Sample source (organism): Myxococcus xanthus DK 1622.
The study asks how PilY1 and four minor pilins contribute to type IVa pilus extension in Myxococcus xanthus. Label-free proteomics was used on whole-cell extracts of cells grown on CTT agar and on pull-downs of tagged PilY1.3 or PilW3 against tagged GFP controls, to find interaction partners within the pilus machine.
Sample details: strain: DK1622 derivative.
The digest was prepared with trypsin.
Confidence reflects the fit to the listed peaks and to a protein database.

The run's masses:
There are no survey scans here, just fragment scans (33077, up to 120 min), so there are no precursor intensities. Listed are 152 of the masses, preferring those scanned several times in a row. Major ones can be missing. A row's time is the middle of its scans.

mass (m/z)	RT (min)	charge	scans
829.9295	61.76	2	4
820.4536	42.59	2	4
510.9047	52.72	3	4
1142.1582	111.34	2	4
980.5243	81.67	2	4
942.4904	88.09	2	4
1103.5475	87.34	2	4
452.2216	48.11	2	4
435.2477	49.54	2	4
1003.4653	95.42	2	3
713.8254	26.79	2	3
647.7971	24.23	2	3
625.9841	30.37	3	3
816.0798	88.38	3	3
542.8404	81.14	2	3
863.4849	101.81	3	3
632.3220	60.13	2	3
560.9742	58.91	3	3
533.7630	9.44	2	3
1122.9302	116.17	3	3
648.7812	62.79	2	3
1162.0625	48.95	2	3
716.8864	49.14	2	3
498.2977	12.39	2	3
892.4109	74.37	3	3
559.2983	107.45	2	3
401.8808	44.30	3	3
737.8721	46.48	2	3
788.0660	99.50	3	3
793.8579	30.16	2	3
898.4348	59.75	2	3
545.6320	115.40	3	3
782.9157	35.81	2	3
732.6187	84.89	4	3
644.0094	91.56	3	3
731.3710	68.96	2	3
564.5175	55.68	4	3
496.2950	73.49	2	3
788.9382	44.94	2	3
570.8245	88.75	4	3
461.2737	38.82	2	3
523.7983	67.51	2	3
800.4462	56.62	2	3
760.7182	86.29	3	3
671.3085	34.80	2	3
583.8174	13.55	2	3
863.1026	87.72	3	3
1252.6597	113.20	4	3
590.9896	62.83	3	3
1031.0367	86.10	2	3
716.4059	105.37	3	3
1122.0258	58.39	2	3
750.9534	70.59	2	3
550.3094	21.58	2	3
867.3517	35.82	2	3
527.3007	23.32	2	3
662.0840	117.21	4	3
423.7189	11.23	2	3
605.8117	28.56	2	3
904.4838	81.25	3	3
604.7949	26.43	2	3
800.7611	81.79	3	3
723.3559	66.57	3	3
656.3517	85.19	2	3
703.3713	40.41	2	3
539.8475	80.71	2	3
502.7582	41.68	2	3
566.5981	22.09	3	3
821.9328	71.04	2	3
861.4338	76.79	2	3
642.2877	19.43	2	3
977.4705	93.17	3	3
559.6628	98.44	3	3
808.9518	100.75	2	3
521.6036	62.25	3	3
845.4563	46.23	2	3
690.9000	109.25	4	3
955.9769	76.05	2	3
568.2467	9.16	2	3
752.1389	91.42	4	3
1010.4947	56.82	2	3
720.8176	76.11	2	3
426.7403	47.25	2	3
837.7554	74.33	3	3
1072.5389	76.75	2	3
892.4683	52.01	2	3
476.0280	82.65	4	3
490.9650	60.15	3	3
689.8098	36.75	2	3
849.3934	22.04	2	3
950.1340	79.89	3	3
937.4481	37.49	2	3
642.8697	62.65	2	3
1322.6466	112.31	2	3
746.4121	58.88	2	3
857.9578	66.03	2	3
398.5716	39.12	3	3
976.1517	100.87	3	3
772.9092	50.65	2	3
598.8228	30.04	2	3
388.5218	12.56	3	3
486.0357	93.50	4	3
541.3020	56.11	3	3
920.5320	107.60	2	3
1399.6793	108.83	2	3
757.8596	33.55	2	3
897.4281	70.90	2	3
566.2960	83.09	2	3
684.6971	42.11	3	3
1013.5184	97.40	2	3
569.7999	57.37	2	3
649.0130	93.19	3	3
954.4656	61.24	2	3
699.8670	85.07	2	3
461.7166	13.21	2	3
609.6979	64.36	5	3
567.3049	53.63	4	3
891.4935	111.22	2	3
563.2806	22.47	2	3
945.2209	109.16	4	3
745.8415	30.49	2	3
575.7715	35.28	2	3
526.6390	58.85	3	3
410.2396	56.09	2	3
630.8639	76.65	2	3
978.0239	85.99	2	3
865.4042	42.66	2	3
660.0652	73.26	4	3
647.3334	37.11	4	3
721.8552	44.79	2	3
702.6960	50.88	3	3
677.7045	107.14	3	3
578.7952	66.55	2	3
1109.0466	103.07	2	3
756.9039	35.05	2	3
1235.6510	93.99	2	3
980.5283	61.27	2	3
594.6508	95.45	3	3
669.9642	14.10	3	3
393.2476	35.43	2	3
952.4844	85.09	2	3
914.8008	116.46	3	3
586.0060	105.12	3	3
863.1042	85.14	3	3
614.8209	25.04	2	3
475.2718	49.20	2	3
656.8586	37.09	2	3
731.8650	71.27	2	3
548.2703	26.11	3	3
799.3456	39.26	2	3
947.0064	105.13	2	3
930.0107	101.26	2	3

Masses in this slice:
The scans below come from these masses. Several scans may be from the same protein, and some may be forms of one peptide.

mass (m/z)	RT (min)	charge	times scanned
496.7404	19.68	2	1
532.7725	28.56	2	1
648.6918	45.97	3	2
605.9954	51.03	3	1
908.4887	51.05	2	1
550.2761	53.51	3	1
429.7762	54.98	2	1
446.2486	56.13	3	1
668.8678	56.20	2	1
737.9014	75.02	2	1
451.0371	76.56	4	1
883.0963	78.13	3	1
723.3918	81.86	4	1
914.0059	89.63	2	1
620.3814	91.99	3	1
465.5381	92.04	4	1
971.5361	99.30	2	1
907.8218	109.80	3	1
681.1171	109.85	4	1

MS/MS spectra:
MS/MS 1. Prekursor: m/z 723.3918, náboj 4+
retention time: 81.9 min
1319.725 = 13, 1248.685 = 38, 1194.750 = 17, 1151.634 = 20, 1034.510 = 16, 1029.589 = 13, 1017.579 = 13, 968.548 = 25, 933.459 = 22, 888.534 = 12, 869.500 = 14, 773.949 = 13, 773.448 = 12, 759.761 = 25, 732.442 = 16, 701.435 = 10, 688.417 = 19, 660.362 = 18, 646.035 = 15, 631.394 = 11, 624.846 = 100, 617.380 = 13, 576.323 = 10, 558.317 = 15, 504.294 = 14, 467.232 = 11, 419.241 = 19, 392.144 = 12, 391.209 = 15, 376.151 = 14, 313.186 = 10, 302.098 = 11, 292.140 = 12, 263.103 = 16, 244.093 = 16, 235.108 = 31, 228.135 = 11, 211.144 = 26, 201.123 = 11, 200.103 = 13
Annotation: 419.241 = y3, 631.394 = y5, 732.442 = y6, 869.500 = y7, 1151.634 = y10, 576.323 = y10^2+, 1248.685 = y11, 624.846 = y11^2+, 1319.725 = y12, 660.362 = y12^2+, 773.448 = y14^2+, 968.548 = y18^2+, 646.035 = y18^3+, 759.761 = y21^3+, 313.186 = b3, 200.103 = int AQ, 201.123 = int TV, 211.144 = int PL, 244.093 = int QD, 292.140 = int PGH, 302.098 = int DGE, 391.209 = int PGHV, 504.294 = int PGHVL, 617.380 = int PGHVLI, 773.949 = y14^2+ iso1
Putative peptide: LAQDGEPLMPGHVLIAPPGQHTVIPFR, probability 0.90
Source protein: Protein-glutamate methylesterase/protein-glutamine glutaminase 2 (cheB2, Q1D225)

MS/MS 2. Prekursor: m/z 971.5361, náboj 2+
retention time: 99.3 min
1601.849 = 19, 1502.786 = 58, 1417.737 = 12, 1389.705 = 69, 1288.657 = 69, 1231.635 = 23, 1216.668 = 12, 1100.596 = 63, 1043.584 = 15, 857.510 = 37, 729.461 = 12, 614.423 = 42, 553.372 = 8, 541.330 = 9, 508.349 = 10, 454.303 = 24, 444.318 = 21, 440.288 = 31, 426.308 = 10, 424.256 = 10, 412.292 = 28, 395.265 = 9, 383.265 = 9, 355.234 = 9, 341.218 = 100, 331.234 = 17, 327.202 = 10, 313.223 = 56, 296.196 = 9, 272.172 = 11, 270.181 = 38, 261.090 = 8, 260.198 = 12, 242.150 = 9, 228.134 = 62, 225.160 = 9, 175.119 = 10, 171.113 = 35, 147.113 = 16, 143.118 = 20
Annotation: 147.113 = y1, 260.198 = y2, 331.234 = y3, 444.318 = y4, 614.423 = y6, 857.510 = y9, 1100.596 = y12, 1231.635 = y13, 1288.657 = y14, 1389.705 = y15, 1502.786 = y16, 1601.849 = y17, 171.113 = b2, 228.134 = b3, 341.218 = b4, 440.288 = b5, 553.372 = b6, 313.223 = y3-H2O, 426.308 = y4-H2O, 143.118 = a2, 412.292 = a5, 270.181 = int VGL, 355.234 = int GLLA, 383.265 = int GLVL
Putative peptide: AVGLVLTGMGADGADGLLAIK, probability 0.99
Source protein: Protein-glutamate methylesterase/protein-glutamine glutaminase 2 (cheB2, Q1D225)

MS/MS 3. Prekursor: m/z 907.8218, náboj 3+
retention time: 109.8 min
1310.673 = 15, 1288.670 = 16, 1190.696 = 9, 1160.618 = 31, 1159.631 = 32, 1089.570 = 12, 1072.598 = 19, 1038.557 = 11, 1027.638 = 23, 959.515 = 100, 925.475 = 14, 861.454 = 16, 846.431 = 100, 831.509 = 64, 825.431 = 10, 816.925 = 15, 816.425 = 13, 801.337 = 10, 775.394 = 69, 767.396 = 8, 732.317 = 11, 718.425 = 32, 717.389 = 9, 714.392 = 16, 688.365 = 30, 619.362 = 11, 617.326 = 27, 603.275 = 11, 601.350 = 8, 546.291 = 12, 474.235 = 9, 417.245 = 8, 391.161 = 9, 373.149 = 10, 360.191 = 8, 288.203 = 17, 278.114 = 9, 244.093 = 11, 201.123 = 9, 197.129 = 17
Annotation: 288.203 = y2, 417.245 = y3, 546.291 = y4, 617.326 = y5, 688.365 = y6, 775.394 = y7, 846.431 = y8, 959.515 = y9, 1072.598 = y10, 1159.631 = y11, 1288.670 = y12, 619.362 = b6, 718.425 = b7, 831.509 = b8, 1027.638 = b10, 1190.696 = b11, 717.389 = b13^2+, 825.431 = b15^2+, 601.350 = b6-H2O, 816.425 = b15-H2O^2+, 197.129 = int PV, 201.123 = int TV, 244.093 = int NE, 278.114 = int YN, 360.191 = int PVY, 474.235 = int PVYN, 603.275 = int PVYNE, 732.317 = int PVYNEE, 816.925 = b15-H2O^2+ iso1
Putative peptide: APHLTVVIPVYNEESIIASAAEELR, probability 0.99
Source protein: Glycosyl transferase, group 2 family protein (MXAN_1944, Q1DAZ1)

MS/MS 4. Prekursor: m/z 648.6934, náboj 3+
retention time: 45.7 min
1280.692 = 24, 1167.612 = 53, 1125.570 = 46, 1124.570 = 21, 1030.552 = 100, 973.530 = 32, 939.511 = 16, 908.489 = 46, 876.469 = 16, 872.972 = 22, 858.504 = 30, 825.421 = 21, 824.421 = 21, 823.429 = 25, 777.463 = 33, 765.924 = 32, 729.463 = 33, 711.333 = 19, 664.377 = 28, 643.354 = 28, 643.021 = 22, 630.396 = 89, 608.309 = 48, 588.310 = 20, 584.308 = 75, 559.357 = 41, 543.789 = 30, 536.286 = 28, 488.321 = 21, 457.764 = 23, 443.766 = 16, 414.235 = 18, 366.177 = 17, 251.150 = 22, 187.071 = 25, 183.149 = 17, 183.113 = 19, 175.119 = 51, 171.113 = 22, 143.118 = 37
Annotation: 175.119 = y1, 488.321 = y4, 559.357 = y5, 630.396 = y6, 729.463 = y7, 858.504 = y8, 973.530 = y9, 1030.552 = y10, 1167.612 = y11, 584.308 = y11^2+, 1280.692 = y12, 765.924 = y14^2+, 823.429 = y15^2+, 872.972 = y16^2+, 908.489 = y17^2+, 414.235 = b4, 664.377 = b6, 777.463 = b7, 457.764 = b8^2+, 543.789 = b10^2+, 608.309 = b11^2+, 183.113 = b2-NH3, 876.469 = b17-H2O^2+, 643.021 = precursor-NH3^3+, 143.118 = int AV-CO, 171.113 = int AV, 251.150 = int HL, 366.177 = int DHL, 643.354 = precursor-NH3^3+ iso1
Putative peptide: KAVDHLIHGDEVAATLVR, probability 0.99
Source protein: Protein-glutamate methylesterase/protein-glutamine glutaminase 2 (cheB2, Q1D225)

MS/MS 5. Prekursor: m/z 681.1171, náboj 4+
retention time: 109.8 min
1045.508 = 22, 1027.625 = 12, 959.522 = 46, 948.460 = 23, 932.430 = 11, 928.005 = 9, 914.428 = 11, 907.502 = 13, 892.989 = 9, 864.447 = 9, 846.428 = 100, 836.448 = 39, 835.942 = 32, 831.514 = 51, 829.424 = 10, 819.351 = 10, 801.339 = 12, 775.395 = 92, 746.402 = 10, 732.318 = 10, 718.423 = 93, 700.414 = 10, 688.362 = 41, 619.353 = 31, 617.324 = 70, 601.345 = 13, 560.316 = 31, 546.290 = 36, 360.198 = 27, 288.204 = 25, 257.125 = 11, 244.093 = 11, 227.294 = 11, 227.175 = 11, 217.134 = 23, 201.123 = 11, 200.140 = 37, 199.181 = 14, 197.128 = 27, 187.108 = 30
Same neutral mass as scan 3, at another charge and at about the same time. Shared peaks include that scan's b10, y2, y4, y5, y6, y7, y8 and y9.
Annotation: 288.204 = y2, 546.290 = y4, 617.324 = y5, 688.362 = y6, 775.395 = y7, 846.428 = y8, 959.522 = y9, 619.353 = b6, 718.423 = b7, 831.514 = b8, 1027.625 = b10, 601.345 = b6-H2O, 700.414 = b7-H2O, 197.128 = int PV, 199.181 = int II-CO, 201.123 = int TV, 227.175 = int II, 244.093 = int NE, 732.318 = int PVYNEE
Putative peptide: APHLTVVIPVYNEESIIASAAEELR, probability 0.90
Source protein: Glycosyl transferase, group 2 family protein (MXAN_1944, Q1DAZ1)

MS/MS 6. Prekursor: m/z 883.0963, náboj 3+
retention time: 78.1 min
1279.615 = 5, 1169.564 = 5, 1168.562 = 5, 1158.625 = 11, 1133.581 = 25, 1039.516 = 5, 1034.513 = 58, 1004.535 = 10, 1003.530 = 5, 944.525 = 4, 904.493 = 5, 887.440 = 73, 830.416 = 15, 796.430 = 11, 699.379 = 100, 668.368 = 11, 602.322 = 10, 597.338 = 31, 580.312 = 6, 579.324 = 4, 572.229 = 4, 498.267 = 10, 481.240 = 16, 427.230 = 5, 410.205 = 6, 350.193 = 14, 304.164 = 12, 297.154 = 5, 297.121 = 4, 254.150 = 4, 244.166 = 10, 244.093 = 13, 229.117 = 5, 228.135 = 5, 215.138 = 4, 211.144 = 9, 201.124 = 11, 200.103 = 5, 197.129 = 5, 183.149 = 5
Annotation: 304.164 = y2, 602.322 = y6, 699.379 = y7, 350.193 = y7^2+, 830.416 = y8, 887.440 = y9, 1034.513 = y10, 1133.581 = y11, 200.103 = b2, 427.230 = b5, 498.267 = b6, 597.338 = b7, 668.368 = b8, 796.430 = b9, 1039.516 = b11, 1168.562 = b12, 297.121 = b4-NH3, 410.205 = b5-NH3, 481.240 = b6-NH3, 579.324 = b7-H2O, 580.312 = b7-NH3, 201.124 = int VE-CO, 228.135 = int GGL, 229.117 = int VE, 244.093 = int NE, 297.154 = int PGAA, 1169.564 = b12 iso1
Putative peptide: QAGGLAVAQNEESC(cam)VVFGMPGAAVER, probability 0.99
Source protein: Protein-glutamate methylesterase/protein-glutamine glutaminase 2 (cheB2, Q1D225)

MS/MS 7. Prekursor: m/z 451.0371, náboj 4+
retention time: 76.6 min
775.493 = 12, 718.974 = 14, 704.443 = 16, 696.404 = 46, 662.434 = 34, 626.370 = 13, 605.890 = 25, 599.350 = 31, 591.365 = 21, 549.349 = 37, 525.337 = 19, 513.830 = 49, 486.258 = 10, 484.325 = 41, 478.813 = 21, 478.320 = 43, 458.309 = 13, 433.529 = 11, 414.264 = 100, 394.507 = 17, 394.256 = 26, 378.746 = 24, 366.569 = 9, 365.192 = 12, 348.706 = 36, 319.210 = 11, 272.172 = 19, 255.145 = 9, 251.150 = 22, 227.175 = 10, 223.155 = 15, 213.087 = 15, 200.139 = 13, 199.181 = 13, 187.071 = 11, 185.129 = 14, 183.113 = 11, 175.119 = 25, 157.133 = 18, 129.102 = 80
Annotation: 175.119 = y1, 378.746 = y7^2+, 414.264 = y8^2+, 319.210 = y9^3+, 513.830 = y10^2+, 549.349 = y11^2+, 366.569 = y11^3+, 605.890 = y12^2+, 662.434 = y13^2+, 718.974 = y14^2+, 525.337 = y15^3+, 394.256 = y15^4+, 365.192 = b4, 591.365 = b6, 704.443 = b7, 626.370 = y6-NH3, 200.139 = a3, 157.133 = int LA-CO, 185.129 = int LA, 199.181 = int LL-CO, 223.155 = int HL-CO, 227.175 = int LL, 251.150 = int HL, 394.507 = y15^4+ iso1
Putative peptide: AGVHLLLAAKALAALRGR, probability 0.99
Source protein: Transcriptional regulator (MXAN_2475, Q1D9H8)

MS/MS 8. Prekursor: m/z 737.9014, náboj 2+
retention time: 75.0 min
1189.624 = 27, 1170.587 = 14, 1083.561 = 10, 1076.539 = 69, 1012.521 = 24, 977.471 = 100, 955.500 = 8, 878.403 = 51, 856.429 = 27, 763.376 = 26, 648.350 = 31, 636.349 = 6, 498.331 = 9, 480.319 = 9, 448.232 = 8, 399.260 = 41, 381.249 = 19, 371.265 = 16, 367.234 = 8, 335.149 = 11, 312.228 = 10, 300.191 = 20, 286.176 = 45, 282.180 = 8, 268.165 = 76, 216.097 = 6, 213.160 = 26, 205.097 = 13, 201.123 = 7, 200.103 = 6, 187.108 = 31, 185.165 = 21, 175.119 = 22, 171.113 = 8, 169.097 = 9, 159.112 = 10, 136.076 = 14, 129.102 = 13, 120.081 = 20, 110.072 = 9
Annotation: 175.119 = y1, 335.149 = y2, 448.232 = y3, 648.350 = y5, 763.376 = y6, 878.403 = y7, 977.471 = y8, 1076.539 = y9, 1189.624 = y10, 187.108 = b2, 286.176 = b3, 399.260 = b4, 498.331 = b5, 169.097 = b2-H2O, 268.165 = b3-H2O, 381.249 = b4-H2O, 480.319 = b5-H2O, 159.112 = a2, 371.265 = a4, 185.165 = int VL-CO, 201.123 = int SL, 213.160 = int VL, 282.180 = int SVL-H2O, 300.191 = int SVL, 312.228 = int VLV
Putative peptide: VSVLVVDDSLIC(cam)R, probability 0.99
Source protein: Protein-glutamate methylesterase/protein-glutamine glutaminase 2 (cheB2, Q1D225)
Likely interfering peptide: FGVSAGVGYSFGAVR (2+), giving 205.097 = b2, 636.349 = y6, 856.429 = y8, 955.500 = y9, 1012.521 = y10, 1083.561 = y11, 1170.587 = y12

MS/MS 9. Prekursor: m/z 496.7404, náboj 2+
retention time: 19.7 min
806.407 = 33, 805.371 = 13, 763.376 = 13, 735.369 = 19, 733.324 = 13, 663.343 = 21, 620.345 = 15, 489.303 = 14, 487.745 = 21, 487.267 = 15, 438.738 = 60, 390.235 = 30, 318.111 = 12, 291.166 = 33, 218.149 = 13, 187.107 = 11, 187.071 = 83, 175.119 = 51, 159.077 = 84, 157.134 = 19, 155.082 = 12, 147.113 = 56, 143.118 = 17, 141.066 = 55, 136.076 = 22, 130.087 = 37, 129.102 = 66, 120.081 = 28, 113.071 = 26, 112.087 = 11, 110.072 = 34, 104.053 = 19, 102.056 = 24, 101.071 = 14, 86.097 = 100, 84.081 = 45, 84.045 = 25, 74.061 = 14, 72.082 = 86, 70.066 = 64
Annotation: 147.113 = y1, 291.166 = y3, 390.235 = y4, 489.303 = y5, 620.345 = y6, 735.369 = y7, 806.407 = y8, 187.071 = b2, 129.102 = y1-H2O, 130.087 = y1-NH3, 159.077 = a2, 318.111 = int ADM, 72.082 = imm. V, 84.045 = imm. E-H2O, 84.081 = imm. K-NH3, 102.056 = imm. E, 104.053 = imm. M
Putative peptide: GEADMVVGSK, probability 0.99
Source protein: Glycosyl transferase, group 2 family protein (MXAN_1944, Q1DAZ1)

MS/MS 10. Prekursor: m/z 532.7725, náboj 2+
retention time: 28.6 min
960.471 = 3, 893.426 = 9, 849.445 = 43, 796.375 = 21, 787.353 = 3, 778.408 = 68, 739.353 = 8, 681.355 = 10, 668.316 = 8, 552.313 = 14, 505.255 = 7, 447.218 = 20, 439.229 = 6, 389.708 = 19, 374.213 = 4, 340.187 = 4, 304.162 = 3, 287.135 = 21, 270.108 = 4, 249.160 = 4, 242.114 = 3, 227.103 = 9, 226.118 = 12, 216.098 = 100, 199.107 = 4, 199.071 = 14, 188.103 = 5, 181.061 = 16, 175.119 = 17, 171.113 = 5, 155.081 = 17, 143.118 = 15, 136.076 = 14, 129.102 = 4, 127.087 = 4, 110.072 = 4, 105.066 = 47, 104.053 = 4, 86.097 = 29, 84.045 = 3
Annotation: 175.119 = y1, 439.229 = y3, 552.313 = y4, 681.355 = y5, 778.408 = y6, 389.708 = y6^2+, 849.445 = y7, 216.098 = b2, 287.135 = b3, 960.471 = y8-NH3, 199.071 = b2-NH3, 270.108 = b3-NH3, 188.103 = a2, 199.107 = int PE-CO, 227.103 = int PE, 340.187 = int PEL, 84.045 = imm. E-H2O, 86.097 = imm. L/I, 136.076 = imm. Y
Putative peptide: SQAPELTYR, probability 0.99
Source protein: Protein-glutamate methylesterase/protein-glutamine glutaminase 2 (cheB2, Q1D225)
Likely interfering peptide: AVPGAYMAQR (2+), giving 171.113 = b2, 374.213 = y3, 505.255 = y4, 668.316 = y5, 739.353 = y6, 796.375 = y7, 893.426 = y8

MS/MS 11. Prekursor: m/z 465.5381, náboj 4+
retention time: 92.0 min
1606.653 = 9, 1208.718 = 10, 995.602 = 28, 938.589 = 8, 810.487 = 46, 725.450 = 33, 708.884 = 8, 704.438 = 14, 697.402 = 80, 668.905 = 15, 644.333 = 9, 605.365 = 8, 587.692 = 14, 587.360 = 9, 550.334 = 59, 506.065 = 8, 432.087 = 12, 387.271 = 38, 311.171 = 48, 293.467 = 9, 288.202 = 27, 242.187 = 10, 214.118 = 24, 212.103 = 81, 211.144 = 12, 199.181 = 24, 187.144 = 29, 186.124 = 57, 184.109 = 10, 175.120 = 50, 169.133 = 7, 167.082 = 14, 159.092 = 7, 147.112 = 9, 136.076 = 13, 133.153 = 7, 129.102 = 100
Annotation: 175.120 = y1, 288.202 = y2, 387.271 = y3, 550.334 = y4, 697.402 = y5, 810.487 = y6, 938.589 = y7, 995.602 = y8, 1208.718 = y10, 668.905 = y11^2+, 725.450 = y12^2+, 587.360 = y15^3+, 311.171 = b3, 169.133 = a2, 184.109 = int PN-CO, 186.124 = int GK, 212.103 = int PN, 214.118 = int NV, 242.187 = int LK, 136.076 = imm. Y, 587.692 = y15^3+ iso1
Putative peptide: VPNVLKNVGKLFYVIR, probability 0.99
Source protein: Glycosyl transferase, group 2 family protein (MXAN_1944, Q1DAZ1)

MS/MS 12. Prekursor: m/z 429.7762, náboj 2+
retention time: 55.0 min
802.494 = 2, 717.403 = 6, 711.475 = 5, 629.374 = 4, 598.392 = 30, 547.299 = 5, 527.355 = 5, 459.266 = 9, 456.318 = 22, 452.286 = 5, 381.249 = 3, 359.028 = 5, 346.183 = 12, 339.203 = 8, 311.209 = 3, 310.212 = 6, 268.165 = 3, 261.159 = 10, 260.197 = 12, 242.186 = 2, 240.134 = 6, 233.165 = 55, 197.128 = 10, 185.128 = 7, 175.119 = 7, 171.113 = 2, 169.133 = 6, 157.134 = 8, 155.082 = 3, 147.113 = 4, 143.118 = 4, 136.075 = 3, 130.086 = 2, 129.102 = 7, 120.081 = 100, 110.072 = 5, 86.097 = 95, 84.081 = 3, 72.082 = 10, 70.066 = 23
Annotation: 147.113 = y1, 260.197 = y2, 456.318 = y4, 527.355 = y5, 598.392 = y6, 711.475 = y7, 261.159 = b2, 129.102 = y1-H2O, 130.086 = y1-NH3, 242.186 = y2-H2O, 233.165 = a2, 157.134 = int LA-CO, 169.133 = int PV-CO, 185.128 = int LA, 197.128 = int PV, 240.134 = int AAP, 268.165 = int APV, 310.212 = int PVL, 339.203 = int AAPV, 381.249 = int APVL, 70.066 = imm. P, 72.082 = imm. V, 84.081 = imm. K-NH3, 86.097 = imm. L/I, 120.081 = imm. F
Putative peptide: FLAAPVLK, probability 0.99
Source protein: Transcriptional regulator (MXAN_2475, Q1D9H8)

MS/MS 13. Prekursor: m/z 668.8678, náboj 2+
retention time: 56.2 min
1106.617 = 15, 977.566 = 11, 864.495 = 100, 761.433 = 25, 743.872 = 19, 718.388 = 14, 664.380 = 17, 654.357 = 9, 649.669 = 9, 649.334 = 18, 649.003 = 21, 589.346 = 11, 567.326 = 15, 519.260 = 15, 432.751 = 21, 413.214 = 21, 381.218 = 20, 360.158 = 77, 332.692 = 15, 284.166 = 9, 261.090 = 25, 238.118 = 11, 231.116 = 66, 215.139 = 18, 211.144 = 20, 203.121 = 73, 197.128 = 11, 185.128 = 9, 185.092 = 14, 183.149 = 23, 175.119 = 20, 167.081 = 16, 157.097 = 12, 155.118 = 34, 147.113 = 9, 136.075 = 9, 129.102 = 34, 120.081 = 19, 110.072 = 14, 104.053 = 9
Annotation: 147.113 = y1, 413.214 = y3, 654.357 = y5, 864.495 = y7, 432.751 = y7^2+, 1106.617 = y9, 231.116 = b2, 360.158 = b3, 129.102 = y1-H2O, 203.121 = a2, 183.149 = int IP-CO, 211.144 = int IP, 261.090 = int ME, 589.346 = int PIQLH, 718.388 = int PIQLHE, 104.053 = imm. M, 110.072 = imm. H
Putative peptide: VMEIPIQLHEK, probability 0.99
Source protein: Glycosyl transferase, group 2 family protein (MXAN_1944, Q1DAZ1)

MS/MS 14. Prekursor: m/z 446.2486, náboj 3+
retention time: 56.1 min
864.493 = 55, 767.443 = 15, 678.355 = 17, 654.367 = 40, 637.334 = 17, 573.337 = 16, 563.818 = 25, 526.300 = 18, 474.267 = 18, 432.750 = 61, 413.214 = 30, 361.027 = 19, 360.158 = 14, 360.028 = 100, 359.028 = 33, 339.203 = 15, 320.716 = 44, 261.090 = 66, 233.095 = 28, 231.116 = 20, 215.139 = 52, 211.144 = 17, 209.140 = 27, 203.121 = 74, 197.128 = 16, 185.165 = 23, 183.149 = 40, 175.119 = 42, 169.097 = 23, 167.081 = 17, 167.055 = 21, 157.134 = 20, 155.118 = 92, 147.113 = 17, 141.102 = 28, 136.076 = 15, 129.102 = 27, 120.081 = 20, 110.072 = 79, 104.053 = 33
The same neutral mass as scan 13, at another charge and at about the same time. Shared peaks include scan 13's b2, b3, y1, y3, y7 and y7^2+.
Annotation: 147.113 = y1, 413.214 = y3, 526.300 = y4, 767.443 = y6, 864.493 = y7, 432.750 = y7^2+, 231.116 = b2, 360.158 = b3, 129.102 = y1-H2O, 637.334 = y5-NH3, 203.121 = a2, 339.203 = int PIQ, 104.053 = imm. M, 110.072 = imm. H
Putative peptide: VMEIPIQLHEK, probability 0.99
Source protein: Glycosyl transferase, group 2 family protein (MXAN_1944, Q1DAZ1)

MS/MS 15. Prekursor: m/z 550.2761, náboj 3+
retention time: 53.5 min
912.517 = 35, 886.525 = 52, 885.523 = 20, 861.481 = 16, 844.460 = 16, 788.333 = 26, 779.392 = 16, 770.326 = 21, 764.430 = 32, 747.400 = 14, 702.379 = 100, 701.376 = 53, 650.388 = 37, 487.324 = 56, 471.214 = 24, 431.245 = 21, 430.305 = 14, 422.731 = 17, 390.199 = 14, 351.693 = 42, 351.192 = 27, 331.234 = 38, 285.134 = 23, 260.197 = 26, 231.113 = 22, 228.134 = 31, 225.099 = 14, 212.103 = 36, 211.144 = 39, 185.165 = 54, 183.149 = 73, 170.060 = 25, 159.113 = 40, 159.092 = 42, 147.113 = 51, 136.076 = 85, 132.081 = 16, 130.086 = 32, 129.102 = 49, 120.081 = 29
Annotation: 147.113 = y1, 260.197 = y2, 331.234 = y3, 430.305 = y4, 487.324 = y5, 650.388 = y6, 764.430 = y7, 861.481 = y8, 431.245 = y8^2+, 471.214 = b3, 788.333 = b6, 129.102 = y1-H2O, 130.086 = y1-NH3, 747.400 = y7-NH3, 844.460 = y8-NH3, 422.731 = y8-NH3^2+, 770.326 = b6-H2O, 212.103 = int PN, 225.099 = int HS, 228.134 = int GVA, 285.134 = int FH, 120.081 = imm. F, 136.076 = imm. Y, 159.092 = imm. W
Putative peptide: WFHSETPNYGVALK, probability 0.99
Source protein: Glycosyl transferase, group 2 family protein (MXAN_1944, Q1DAZ1)

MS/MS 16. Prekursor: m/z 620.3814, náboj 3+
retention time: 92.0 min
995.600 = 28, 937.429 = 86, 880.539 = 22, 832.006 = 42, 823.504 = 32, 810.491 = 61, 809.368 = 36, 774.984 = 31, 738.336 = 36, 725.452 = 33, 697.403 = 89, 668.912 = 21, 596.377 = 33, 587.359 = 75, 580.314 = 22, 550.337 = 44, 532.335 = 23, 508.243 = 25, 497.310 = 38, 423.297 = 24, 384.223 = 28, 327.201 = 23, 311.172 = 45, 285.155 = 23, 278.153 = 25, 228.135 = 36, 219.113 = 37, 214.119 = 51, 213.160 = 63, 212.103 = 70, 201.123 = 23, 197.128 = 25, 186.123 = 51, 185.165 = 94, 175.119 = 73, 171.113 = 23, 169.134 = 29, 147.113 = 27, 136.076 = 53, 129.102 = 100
The same neutral mass as scan 11, in a different charge state and at about the same time. Shared peaks include scan 11's y1, y4, y5, y6, y8, y11^2+, y12^2+ and y15^3+.
Annotation: 175.119 = y1, 550.337 = y4, 697.403 = y5, 810.491 = y6, 995.600 = y8, 668.912 = y11^2+, 725.452 = y12^2+, 774.984 = y13^2+, 832.006 = y14^2+, 880.539 = y15^2+, 587.359 = y15^3+, 197.128 = b2, 311.172 = b3, 823.504 = y14-NH3^2+, 169.134 = a2, 136.076 = imm. Y
Putative peptide: VPNVLKNVGKLFYVIR, probability 0.99
Source protein: Glycosyl transferase, group 2 family protein (MXAN_1944, Q1DAZ1)
Likely interfering peptide: LVGGVAVINVGAATETEMK (3+), giving 147.113 = y1, 213.160 = b2, 278.153 = y2, 327.201 = b4, 497.310 = b6, 508.243 = y4, 596.377 = b7, 738.336 = y6, 809.368 = y7, 937.429 = y9

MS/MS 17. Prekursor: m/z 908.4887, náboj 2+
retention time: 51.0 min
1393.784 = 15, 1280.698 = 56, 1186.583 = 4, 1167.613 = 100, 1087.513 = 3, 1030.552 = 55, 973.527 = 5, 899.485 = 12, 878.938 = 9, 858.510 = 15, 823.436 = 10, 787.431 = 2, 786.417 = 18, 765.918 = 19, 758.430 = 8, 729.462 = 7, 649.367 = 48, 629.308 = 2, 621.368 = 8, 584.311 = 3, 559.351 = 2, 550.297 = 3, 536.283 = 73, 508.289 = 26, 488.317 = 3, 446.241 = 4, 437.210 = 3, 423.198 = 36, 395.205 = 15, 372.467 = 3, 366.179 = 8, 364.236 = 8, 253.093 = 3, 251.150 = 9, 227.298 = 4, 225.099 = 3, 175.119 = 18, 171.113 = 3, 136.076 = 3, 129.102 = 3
Against scan 4, this peptide measures about 128.10 Da lighter. Recurring here: that scan's y8, y9, y10, y11, y11^2+, y12, y14^2+ and y15^2+. Shifted by that mass: that scan's b6 to 536.283 (b5 here), b7 to 649.367 (b6 here).
Annotation: 175.119 = y1, 488.317 = y4, 559.351 = y5, 729.462 = y7, 858.510 = y8, 973.527 = y9, 1030.552 = y10, 1167.613 = y11, 584.311 = y11^2+, 1280.698 = y12, 1393.784 = y13, 765.918 = y14^2+, 823.436 = y15^2+, 171.113 = b2, 423.198 = b4, 536.283 = b5, 649.367 = b6, 786.417 = b7, 1087.513 = b10, 1186.583 = b11, 629.308 = b12^2+, 395.205 = a4, 508.289 = a5, 621.368 = a6, 758.430 = a7, 899.485 = precursor-H2O^2+, 225.099 = int DH-CO, 251.150 = int HL, 253.093 = int DH, 364.236 = int HLI, 366.179 = int DHL
Putative peptide: AVDHLIHGDEVAATLVR, probability 0.99
Source protein: Protein-glutamate methylesterase/protein-glutamine glutaminase 2 (cheB2, Q1D225)

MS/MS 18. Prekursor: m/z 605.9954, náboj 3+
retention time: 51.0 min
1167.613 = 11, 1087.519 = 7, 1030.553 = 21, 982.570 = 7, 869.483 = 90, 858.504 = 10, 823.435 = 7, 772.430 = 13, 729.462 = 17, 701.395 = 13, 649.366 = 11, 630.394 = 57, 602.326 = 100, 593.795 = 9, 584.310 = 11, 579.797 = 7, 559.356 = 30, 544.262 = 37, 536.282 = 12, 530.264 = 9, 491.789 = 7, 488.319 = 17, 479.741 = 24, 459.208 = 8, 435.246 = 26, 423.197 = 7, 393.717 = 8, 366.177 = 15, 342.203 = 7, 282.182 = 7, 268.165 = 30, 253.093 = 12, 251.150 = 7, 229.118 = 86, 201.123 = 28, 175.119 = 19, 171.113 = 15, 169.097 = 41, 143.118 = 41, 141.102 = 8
The same neutral mass as scan 17, at another charge and at about the same time. The peaks in common include that scan's y4, y5, y7, y8, y10, y11, y11^2+ and y15^2+.
Annotation: 175.119 = y1, 488.319 = y4, 559.356 = y5, 630.394 = y6, 729.462 = y7, 858.504 = y8, 1030.553 = y10, 1167.613 = y11, 584.310 = y11^2+, 823.435 = y15^2+, 171.113 = b2, 423.197 = b4, 536.282 = b5, 649.366 = b6, 393.717 = b7^2+, 479.741 = b9^2+, 1087.519 = b10, 544.262 = b10^2+, 593.795 = b11^2+, 143.118 = a2, 251.150 = int HL, 253.093 = int DH, 366.177 = int DHL
Putative peptide: AVDHLIHGDEVAATLVR, probability 0.99
Source protein: Protein-glutamate methylesterase/protein-glutamine glutaminase 2 (cheB2, Q1D225)
Likely interfering peptide: VELPAVPTTAGR (2+), giving 229.118 = b2, 342.203 = b3, 602.326 = y6, 701.395 = y7, 772.430 = y8, 869.483 = y9, 982.570 = y10

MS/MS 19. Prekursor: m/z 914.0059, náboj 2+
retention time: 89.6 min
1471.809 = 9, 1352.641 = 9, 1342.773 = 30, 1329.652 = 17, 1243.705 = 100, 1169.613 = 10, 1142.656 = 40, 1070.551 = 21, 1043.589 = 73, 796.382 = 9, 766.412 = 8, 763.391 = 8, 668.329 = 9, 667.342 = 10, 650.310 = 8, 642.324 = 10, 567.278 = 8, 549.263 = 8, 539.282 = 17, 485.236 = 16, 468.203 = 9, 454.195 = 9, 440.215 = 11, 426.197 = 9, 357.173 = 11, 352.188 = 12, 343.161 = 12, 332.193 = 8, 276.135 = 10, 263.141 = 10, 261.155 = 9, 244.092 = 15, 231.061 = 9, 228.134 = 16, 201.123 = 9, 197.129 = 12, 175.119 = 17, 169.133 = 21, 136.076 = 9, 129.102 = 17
Annotation: 175.119 = y1, 1043.589 = y9, 1142.656 = y10, 1243.705 = y11, 1342.773 = y12, 1471.809 = y13, 485.236 = b5, 567.278 = b6-NH3, 667.342 = b7-H2O, 668.329 = b7-NH3, 766.412 = b8-H2O, 169.133 = int PV-CO, 197.129 = int PV, 201.123 = int VT, 228.134 = int LN, 244.092 = int NE, 263.141 = int YV, 343.161 = int NEV, 136.076 = imm. Y
Putative peptide: GALNEVTVEPPVLAYVR, probability 0.90
Source protein: Transcriptional regulator (MXAN_2475, Q1D9H8)

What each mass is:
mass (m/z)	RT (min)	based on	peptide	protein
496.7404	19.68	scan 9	GEADMVVGSK	Glycosyl transferase, group 2 family protein (Q1DAZ1)
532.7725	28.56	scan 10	SQAPELTYR	cheB2
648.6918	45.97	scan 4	KAVDHLIHGDEVAATLVR	cheB2
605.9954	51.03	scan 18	AVDHLIHGDEVAATLVR	cheB2
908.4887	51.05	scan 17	AVDHLIHGDEVAATLVR	cheB2
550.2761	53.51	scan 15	WFHSETPNYGVALK	Glycosyl transferase, group 2 family protein (Q1DAZ1)
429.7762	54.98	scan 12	FLAAPVLK	Transcriptional regulator (Q1D9H8)
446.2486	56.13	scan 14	VMEIPIQLHEK	Glycosyl transferase, group 2 family protein (Q1DAZ1)
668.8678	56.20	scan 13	VMEIPIQLHEK	Glycosyl transferase, group 2 family protein (Q1DAZ1)
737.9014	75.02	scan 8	VSVLVVDDSLIC(cam)R	cheB2
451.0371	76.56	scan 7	AGVHLLLAAKALAALRGR	Transcriptional regulator (Q1D9H8)
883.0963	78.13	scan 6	QAGGLAVAQNEESC(cam)VVFGMPGAAVER	cheB2
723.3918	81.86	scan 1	LAQDGEPLMPGHVLIAPPGQHTVIPFR	cheB2
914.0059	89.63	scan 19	GALNEVTVEPPVLAYVR	Transcriptional regulator (Q1D9H8)
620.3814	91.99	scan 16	VPNVLKNVGKLFYVIR	Glycosyl transferase, group 2 family protein (Q1DAZ1)
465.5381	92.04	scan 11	VPNVLKNVGKLFYVIR	Glycosyl transferase, group 2 family protein (Q1DAZ1)
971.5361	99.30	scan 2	AVGLVLTGMGADGADGLLAIK	cheB2
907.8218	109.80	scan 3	APHLTVVIPVYNEESIIASAAEELR	Glycosyl transferase, group 2 family protein (Q1DAZ1)
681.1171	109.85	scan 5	APHLTVVIPVYNEESIIASAAEELR	Glycosyl transferase, group 2 family protein (Q1DAZ1)

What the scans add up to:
- Scans 1, 2, 4, 6, 8, 10, 17 and 18: 7 peptides of Protein-glutamate methylesterase/protein-glutamine glutaminase 2 (cheB2, Q1D225). These scans cover residues 5-17, 89-97, 218-244 and 277-341 of its 352 residues.
- Scans 3, 5, 9, 11, 13, 14, 15 and 16: 5 peptides of Glycosyl transferase, group 2 family protein (MXAN_1944, Q1DAZ1). These scans cover residues 2-26, 65-78, 112-121, 196-206 and 217-232 of its 236 residues.
- Scans 7, 12 and 19: 3 peptides of Transcriptional regulator (MXAN_2475, Q1D9H8). These scans cover residues 231-247, 267-284 and 294-301 of its 332 residues.